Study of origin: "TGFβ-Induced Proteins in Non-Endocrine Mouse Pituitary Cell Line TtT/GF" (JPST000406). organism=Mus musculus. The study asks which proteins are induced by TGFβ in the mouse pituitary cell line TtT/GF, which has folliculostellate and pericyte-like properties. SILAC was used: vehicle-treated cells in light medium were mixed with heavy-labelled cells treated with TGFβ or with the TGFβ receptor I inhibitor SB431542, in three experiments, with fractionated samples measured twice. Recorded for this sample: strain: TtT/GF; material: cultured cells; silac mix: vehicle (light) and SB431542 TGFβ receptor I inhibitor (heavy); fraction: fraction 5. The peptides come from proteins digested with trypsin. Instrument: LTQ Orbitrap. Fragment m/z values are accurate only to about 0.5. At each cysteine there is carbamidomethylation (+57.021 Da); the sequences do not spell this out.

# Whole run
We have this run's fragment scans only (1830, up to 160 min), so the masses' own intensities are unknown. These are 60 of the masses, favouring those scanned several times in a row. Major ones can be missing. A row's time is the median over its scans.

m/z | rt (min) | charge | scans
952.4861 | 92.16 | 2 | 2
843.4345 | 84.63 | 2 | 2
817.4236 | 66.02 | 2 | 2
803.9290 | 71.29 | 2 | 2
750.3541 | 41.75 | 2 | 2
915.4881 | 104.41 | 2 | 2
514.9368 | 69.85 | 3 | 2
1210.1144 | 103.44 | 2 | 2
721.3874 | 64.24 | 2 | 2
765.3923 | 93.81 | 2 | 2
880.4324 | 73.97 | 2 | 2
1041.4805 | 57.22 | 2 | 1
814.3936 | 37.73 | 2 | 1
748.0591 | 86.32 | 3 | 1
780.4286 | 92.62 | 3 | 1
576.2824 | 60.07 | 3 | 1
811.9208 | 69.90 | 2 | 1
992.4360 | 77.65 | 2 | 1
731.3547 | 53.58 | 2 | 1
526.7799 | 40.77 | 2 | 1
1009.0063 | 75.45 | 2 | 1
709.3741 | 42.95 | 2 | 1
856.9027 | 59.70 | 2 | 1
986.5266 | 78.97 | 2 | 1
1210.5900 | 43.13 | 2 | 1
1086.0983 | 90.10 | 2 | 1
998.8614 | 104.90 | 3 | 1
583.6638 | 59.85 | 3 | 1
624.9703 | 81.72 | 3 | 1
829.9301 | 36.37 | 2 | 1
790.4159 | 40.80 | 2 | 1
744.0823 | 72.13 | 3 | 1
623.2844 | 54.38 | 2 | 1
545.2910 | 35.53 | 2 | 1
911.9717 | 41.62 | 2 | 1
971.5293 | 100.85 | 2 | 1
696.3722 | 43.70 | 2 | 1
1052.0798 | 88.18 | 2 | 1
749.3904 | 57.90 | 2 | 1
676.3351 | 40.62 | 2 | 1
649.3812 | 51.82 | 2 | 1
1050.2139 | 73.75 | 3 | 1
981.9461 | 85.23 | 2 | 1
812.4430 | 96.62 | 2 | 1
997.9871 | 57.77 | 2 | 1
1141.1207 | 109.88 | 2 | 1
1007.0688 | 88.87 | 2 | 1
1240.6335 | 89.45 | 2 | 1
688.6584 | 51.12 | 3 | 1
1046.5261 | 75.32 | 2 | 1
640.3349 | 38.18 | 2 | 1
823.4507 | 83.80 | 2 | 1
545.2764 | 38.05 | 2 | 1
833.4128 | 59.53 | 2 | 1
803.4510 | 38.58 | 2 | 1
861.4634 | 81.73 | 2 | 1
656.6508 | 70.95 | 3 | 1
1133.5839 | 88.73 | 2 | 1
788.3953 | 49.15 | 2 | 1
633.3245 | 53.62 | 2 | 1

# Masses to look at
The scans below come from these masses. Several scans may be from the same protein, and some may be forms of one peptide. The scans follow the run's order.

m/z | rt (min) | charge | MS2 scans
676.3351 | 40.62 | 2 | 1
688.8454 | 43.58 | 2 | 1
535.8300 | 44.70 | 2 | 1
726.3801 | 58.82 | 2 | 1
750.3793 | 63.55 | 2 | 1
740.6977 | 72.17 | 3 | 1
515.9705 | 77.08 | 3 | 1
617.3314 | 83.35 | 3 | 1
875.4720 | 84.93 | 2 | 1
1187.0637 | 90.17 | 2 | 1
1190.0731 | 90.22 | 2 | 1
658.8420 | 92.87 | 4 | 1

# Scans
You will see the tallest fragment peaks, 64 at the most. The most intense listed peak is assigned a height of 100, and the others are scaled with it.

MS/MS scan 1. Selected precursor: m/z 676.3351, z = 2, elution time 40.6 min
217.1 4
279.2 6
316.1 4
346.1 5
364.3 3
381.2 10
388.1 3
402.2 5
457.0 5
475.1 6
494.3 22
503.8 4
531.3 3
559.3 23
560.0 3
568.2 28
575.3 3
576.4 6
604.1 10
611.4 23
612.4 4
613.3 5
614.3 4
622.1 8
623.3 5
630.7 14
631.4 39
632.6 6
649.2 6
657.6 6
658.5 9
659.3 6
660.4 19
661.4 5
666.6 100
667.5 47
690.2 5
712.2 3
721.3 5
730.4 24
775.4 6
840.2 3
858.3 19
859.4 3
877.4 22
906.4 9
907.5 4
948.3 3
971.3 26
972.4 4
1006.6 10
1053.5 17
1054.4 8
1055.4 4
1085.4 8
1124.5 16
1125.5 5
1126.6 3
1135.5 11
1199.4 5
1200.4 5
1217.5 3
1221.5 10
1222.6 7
Peak labels:
381.2: y3 +NNK[Label:13C(6)]
494.3: y4 +I
631.4: y5 +H
316.1: y5^2
730.4: y6 +V
877.4: y7 +F
1006.6: y8 +E
503.8: y8^2
1135.5: y9 +E
568.2: y9^2
217.1: b2 +SE
346.1: b3 +E
475.1: b4 +E
622.1: b5 +F
721.3: b6 +V
858.3: b7 +H
971.3: b8 +I
1085.4: b9 +N
1199.4: b10 +N
613.3: y5-H2O
559.3: y9-H2O^2
457.0: b4-H2O
604.1: b5-H2O
840.2: b7-H2O
632.6: y5 iso1
972.4: b8 iso1
Peptide: SEEEFVHINNK[Label:13C(6)]
Confidence in the match: almost certain
Protein: Lysine--tRNA ligase (Kars1, Q99MN1)

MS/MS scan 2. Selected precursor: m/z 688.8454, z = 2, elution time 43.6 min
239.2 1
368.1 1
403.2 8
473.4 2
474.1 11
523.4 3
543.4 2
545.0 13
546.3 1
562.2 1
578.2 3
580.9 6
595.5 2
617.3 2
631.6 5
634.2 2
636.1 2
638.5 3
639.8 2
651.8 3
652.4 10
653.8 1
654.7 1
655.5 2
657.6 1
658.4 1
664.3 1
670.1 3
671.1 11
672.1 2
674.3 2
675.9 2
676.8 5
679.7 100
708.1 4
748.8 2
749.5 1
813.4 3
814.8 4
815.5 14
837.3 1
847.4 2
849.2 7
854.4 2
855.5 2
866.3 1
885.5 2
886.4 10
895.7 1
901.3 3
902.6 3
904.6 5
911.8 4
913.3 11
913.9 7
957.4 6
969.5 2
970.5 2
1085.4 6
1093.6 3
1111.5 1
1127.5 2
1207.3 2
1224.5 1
Peak labels:
523.4: y4
652.4: y5 +E
815.5: y6 +Y
886.4: y7 +A
957.4: y8 +A
1085.4: y9 +Q
854.4: b7
403.2: b3-NH3
474.1: b4-NH3
1093.6: b9-H2O
679.7: p-H2O^2
855.5: b7 iso1
Peptide: QYQAAYEQELK[Label:13C(6)]
Confidence in the match: almost certain
Protein: Annexin A3 (Anxa3, O35639)

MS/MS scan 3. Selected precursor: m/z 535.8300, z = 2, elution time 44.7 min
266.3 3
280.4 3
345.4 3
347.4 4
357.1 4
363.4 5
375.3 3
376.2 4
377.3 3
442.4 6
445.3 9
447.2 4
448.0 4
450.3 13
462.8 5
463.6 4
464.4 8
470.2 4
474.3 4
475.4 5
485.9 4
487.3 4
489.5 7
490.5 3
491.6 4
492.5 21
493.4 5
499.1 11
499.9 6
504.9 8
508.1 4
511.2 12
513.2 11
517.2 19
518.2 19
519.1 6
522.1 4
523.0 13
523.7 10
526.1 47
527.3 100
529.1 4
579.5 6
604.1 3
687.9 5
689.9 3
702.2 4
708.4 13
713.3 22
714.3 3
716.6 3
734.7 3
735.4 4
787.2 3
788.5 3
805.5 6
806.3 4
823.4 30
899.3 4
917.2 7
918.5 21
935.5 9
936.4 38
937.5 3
Peak labels:
266.3: y2 +LK[Label:13C(6)]
450.3: y4 +AL
708.4: y6 +EE
823.4: y7 +D
936.4: y8 +L
918.5: b8
474.3: b4-H2O
937.5: y8 iso1
Peptide: K[Label:13C(6)]LDEEALLK[Label:13C(6)]
Confidence in the match: almost certain
Protein: U4/U6.U5 tri-snRNP-associated protein 1 (Sart1, Q9Z315)

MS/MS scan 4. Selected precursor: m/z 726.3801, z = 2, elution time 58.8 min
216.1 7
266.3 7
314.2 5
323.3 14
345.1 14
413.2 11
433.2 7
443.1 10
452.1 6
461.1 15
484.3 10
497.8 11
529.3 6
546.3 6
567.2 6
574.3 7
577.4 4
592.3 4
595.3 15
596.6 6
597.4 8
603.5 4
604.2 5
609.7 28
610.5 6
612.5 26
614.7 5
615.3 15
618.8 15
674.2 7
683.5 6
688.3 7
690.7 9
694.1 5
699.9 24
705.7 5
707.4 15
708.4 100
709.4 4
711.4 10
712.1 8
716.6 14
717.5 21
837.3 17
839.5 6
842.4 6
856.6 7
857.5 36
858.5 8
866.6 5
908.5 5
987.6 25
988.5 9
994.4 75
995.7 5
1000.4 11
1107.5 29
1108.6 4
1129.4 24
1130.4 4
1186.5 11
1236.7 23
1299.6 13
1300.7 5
Peak labels:
266.3: y2 +LK[Label:13C(6)]
323.3: y3 +G
452.1: y4 +E
615.3: y5 +Y
857.5: y7 +EL
994.4: y8 +H
497.8: y8^2
1107.5: y9 +L
1236.7: y10 +E
618.8: y10^2
216.1: b2 +SQ
345.1: b3 +E
595.3: b5 +LH
837.3: b7 +EL
1000.4: b8 +Y
1129.4: b9 +E
1186.5: b10 +G
1299.6: b11 +L
597.4: y5-H2O
711.4: y6-NH3
839.5: y7-H2O
577.4: b5-H2O
707.4: b6-NH3
567.2: a5
717.5: p-H2O^2
858.5: y7 iso1
1108.6: y9 iso1
1130.4: b9 iso1
1300.7: b11 iso1
Peptide: SQELHELYEGLK[Label:13C(6)]
Confidence in the match: almost certain
Protein: Pyridoxal kinase (Pdxk, Q8K183)

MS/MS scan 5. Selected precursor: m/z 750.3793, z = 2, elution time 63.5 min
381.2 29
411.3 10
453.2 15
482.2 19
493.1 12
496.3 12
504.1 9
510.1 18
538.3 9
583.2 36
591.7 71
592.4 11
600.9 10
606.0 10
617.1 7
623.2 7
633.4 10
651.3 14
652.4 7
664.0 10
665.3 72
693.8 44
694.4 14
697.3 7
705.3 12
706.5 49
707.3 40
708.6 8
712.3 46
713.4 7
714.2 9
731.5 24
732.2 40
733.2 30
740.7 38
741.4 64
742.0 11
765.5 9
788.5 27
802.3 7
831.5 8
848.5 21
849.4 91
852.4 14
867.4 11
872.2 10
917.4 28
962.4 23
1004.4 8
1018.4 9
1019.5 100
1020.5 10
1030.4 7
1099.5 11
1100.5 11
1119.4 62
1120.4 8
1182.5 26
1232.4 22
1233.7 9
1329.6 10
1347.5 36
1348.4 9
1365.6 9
Peak labels:
381.2: y3 +LDK[Label:13C(6)]
496.3: y4 +D
583.2: y5 +S
712.3: y6 +E
849.4: y7 +H
962.4: y8 +L
1019.5: y9 +G
1182.5: y10 +Y
591.7: y10^2
1329.6: y11 +F
665.3: y11^2
693.8: y12^2 +G
538.3: b5
651.3: b6 +L
788.5: b7 +H
917.4: b8 +E
1004.4: b9 +S
1119.4: b10 +D
1232.4: b11 +L
1347.5: b12 +D
453.2: a4
623.2: a6
510.1: y9^2 or a5
741.4: p-H2O^2
652.4: b6 iso1
713.4: y6 iso1
1020.5: y9 iso1
1120.4: b10 iso1
1348.4: b12 iso1
Peptide: LGFYGLHESDLDK[Label:13C(6)]
Confidence in the match: almost certain
Protein: 2-oxoglutarate dehydrogenase complex component E1 (Ogdh, Q60597)

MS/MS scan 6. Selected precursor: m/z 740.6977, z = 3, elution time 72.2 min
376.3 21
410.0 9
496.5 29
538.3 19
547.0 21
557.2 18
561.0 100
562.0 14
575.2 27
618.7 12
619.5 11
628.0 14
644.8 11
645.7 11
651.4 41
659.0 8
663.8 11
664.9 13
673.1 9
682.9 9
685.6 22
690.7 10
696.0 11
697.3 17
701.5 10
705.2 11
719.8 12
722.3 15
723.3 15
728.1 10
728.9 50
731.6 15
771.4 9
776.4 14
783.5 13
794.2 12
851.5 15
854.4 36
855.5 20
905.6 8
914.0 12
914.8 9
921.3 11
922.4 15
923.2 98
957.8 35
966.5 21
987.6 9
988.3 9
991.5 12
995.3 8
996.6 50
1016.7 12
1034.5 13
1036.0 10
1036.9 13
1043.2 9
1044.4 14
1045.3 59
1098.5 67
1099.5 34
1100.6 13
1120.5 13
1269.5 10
Peak labels:
538.3: y5
651.4: y6 +L
851.5: y8 +SL
966.5: y9 +D
923.2: y18^2
996.6: y19^2 +F
1045.3: y20^2 +P
628.0: b12^2
685.6: b13^2 +D
728.9: b14^2 +S
1034.5: b20^2
719.8: b14-H2O^2
776.4: b15-H2O^2
Peptide: MPFPVNHGASSEDSLLQDAAK[Label:13C(6)]
Confidence in the match: almost certain
Protein: Ubiquitin carboxyl-terminal hydrolase isozyme L1 (Uchl1, Q9R0P9)

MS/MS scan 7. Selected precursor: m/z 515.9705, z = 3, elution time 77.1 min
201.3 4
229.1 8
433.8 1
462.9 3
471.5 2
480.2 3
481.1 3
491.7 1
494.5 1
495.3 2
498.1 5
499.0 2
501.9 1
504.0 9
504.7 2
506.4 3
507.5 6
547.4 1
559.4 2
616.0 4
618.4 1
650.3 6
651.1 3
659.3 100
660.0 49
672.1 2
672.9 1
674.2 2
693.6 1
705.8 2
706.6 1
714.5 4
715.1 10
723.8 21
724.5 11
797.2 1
Peak labels:
616.0: y10^2
659.3: y11^2 +S
723.8: y12^2 +E
229.1: b2 +VE
714.5: y6-NH3
715.1: y12-H2O^2
Peptide: VESLQEEIAFLK[Label:13C(6)]K[Label:13C(6)]
Confidence in the match: almost certain
Protein: Vimentin (Vim, P20152)

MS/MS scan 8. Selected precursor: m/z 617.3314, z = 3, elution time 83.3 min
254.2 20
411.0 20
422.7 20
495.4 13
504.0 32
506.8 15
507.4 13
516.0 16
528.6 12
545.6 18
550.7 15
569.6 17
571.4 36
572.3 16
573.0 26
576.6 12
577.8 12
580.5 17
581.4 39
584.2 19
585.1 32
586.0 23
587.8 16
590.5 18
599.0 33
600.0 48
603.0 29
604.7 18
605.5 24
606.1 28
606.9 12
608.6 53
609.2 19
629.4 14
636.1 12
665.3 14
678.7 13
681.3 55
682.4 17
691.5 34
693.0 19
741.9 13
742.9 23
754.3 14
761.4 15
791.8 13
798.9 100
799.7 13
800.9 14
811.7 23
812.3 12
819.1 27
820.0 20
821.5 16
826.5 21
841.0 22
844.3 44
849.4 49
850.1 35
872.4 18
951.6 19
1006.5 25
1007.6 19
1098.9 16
Peak labels:
254.2: y2 +TK[Label:13C(6)]
681.3: y6
844.3: y7 +Y
422.7: y7^2
516.0: y8^2 +W
580.5: y9^2 +E
691.5: b6
411.0: b7^2 +E
1006.5: b8 +W
504.0: b8^2
585.1: b9^2 +Y
693.0: b11^2 +SQ
798.9: b13^2 +VI
849.4: b14^2 +T
682.4: y6 iso1
1007.6: b8 iso1
Peptide: K[Label:13C(6)]EENLAEWYSQVITK[Label:13C(6)]
Confidence in the match: almost certain
Protein: Bifunctional glutamate/proline--tRNA ligase (Eprs1, Q8CGC7)

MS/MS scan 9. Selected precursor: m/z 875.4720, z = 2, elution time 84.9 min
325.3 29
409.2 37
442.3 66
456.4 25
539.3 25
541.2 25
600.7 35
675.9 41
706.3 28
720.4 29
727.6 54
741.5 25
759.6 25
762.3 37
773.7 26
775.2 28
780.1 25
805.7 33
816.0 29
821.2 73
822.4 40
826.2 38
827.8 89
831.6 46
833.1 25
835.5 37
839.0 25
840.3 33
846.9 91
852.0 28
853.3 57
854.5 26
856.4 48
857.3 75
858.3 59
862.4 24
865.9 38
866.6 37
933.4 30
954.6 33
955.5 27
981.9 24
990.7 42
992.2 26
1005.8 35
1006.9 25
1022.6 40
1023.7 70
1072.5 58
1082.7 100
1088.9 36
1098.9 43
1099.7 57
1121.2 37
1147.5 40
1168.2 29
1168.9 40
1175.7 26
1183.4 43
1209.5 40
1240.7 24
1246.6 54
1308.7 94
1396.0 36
Peak labels:
442.3: y3 +CEK[Label:13C(6)]
541.2: y4 +V
727.6: y5 +W
840.3: y6 +I
1168.9: y9 +AQE
1396.0: y11 +QV
1023.7: b9
1308.7: b11 +WV
866.6: p-H2O^2
Peptide: LIQQVAQEIWVCEK[Label:13C(6)]
Confidence in the match: almost certain
Protein: ATP-binding cassette sub-family F member 2 (Abcf2, Q99LE6)

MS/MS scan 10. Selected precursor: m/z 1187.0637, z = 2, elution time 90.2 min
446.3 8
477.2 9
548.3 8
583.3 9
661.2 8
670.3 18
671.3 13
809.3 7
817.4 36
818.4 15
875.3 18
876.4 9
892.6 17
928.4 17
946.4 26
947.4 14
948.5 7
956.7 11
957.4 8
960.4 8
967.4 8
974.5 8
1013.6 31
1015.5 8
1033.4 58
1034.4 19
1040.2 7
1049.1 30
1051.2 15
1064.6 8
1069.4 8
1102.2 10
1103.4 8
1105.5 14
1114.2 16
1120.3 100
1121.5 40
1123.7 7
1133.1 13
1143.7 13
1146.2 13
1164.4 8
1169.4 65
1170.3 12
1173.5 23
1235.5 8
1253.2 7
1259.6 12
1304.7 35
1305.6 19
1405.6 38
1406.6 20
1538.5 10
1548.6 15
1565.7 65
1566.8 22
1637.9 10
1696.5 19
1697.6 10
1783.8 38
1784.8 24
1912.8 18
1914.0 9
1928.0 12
Peak labels:
446.3: y4
583.3: y5 +H
670.3: y6 +S
817.4: y7 +F
946.4: y8 +E
1033.4: y9 +S
1120.3: y10 +S
1304.7: y12 +LA
1405.6: y13 +T
1565.7: y14 +C
1783.8: y16 +SM
892.6: y16^2
1912.8: y17 +E
957.4: y17^2
1013.6: y18^2 +L
1049.1: y19^2 +A
1105.5: y20^2 +L
1069.4: b9
1064.6: b19^2
1114.2: b20^2 +V
928.4: y8-H2O
1015.5: y9-H2O
1173.5: y11-H2O
1548.6: y14-NH3
1040.2: y19-H2O^2
1164.4: b10-H2O
1235.5: b11-H2O
818.4: y7 iso1
947.4: y8 iso1
1034.4: y9 iso1
1121.5: y10 iso1
1305.6: y12 iso1
1406.6: y13 iso1
1566.8: y14 iso1
1784.8: y16 iso1
1914.0: y17 iso1
Peptide: YLALESMCTLASSEFSHEAVK
Confidence in the match: almost certain
Protein: AP-2 complex subunit alpha-2 (Ap2a2, P17427) (or a close relative)

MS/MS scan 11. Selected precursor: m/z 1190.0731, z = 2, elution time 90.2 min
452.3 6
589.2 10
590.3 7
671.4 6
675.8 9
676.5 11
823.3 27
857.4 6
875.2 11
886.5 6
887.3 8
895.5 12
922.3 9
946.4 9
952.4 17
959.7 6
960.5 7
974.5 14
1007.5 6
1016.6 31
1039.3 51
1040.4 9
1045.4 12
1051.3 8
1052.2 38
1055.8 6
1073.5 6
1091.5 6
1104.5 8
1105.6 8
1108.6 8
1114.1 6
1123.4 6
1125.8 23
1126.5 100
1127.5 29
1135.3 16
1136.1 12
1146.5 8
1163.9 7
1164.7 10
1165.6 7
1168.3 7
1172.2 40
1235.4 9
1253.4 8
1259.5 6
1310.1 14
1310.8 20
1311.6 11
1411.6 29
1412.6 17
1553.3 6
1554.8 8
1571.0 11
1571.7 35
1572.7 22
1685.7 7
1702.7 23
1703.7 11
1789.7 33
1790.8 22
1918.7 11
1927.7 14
Relative to scan 10, this peptide measures about 6.02 Da heavier. Recurring here: scan 10's b20^2. Shifted by that mass: scan 10's y4 to 452.3, y5 to 589.2, y6 to 676.5, y7 to 823.3, y8 to 952.4.
Peak labels:
452.3: y4
589.2: y5 +H
676.5: y6 +S
823.3: y7 +F
952.4: y8 +E
1039.3: y9 +S
1126.5: y10 +S
1310.8: y12 +LA
1411.6: y13 +T
1571.7: y14 +C
1702.7: y15 +M
1789.7: y16 +S
895.5: y16^2
1918.7: y17 +E
1016.6: y18^2 +L
1052.2: y19^2 +A
1253.4: b11
1927.7: b17
1114.1: b20^2 +EAV
1554.8: y14-NH3
886.5: y16-H2O^2
1007.5: y18-H2O^2
1051.3: b9-H2O
1235.4: b11-H2O
1108.6: y20^2 or y10-H2O
1040.4: y9 iso1
1127.5: y10 iso1
1311.6: y12 iso1
1412.6: y13 iso1
1572.7: y14 iso1
Peptide: YLALESMCTLASSEFSHEAVK[Label:13C(6)]
Confidence in the match: almost certain
Protein: AP-2 complex subunit alpha-2 (Ap2a2, P17427) (or a close relative)

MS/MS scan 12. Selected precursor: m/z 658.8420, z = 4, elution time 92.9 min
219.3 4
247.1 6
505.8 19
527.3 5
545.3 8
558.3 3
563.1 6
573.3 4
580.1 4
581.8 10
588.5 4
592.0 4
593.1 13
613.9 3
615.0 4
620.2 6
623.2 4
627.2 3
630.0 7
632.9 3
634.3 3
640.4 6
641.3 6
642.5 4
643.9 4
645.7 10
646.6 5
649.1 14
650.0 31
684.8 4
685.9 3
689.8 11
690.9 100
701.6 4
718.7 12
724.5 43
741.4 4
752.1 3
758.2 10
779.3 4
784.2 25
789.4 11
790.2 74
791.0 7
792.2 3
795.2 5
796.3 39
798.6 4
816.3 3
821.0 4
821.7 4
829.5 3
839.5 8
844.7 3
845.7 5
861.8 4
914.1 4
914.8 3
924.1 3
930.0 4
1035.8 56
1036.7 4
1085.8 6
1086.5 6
Peak labels:
632.9: y11^2
505.8: y13^3 +LH
581.8: y15^3 +LD
1035.8: y18^2 +PDD
690.9: y18^3
724.5: y19^3 +T
796.3: y21^3 +NT
247.1: b2 +VF
545.3: b5-H2O
758.2: y13^2 or y20^3
839.5: y22-H2O^3 or y22-NH3^3
Peptide: VFNTTPDDLDLHVIYDVSHNIAK[Label:13C(6)]
Confidence in the match: almost certain
Protein: RNA-splicing ligase RtcB homolog (Rtcb, Q99LF4)

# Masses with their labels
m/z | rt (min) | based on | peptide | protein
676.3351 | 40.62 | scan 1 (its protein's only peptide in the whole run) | SEEEFVHINNK[Label:13C(6)] | Kars1 (rests on one peptide)
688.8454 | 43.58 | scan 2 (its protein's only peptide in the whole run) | QYQAAYEQELK[Label:13C(6)] | Anxa3 (rests on one peptide)
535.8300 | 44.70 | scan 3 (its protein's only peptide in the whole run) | K[Label:13C(6)]LDEEALLK[Label:13C(6)] | Sart1 (rests on one peptide)
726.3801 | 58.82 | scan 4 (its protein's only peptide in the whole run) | SQELHELYEGLK[Label:13C(6)] | Pdxk (rests on one peptide)
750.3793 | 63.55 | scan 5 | LGFYGLHESDLDK[Label:13C(6)] | Ogdh
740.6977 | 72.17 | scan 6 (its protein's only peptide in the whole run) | MPFPVNHGASSEDSLLQDAAK[Label:13C(6)] | Uchl1 (rests on one peptide)
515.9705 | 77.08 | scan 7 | VESLQEEIAFLK[Label:13C(6)]K[Label:13C(6)] | Vim
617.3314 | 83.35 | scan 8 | K[Label:13C(6)]EENLAEWYSQVITK[Label:13C(6)] | Eprs1
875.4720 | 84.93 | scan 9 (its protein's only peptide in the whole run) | LIQQVAQEIWVCEK[Label:13C(6)] | Abcf2 (rests on one peptide)
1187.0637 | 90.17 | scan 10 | YLALESMCTLASSEFSHEAVK | Ap2a2 (or a close relative)
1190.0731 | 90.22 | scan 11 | YLALESMCTLASSEFSHEAVK[Label:13C(6)] | Ap2a2 (or a close relative)
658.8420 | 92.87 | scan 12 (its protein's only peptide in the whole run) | VFNTTPDDLDLHVIYDVSHNIAK[Label:13C(6)] | Rtcb (rests on one peptide)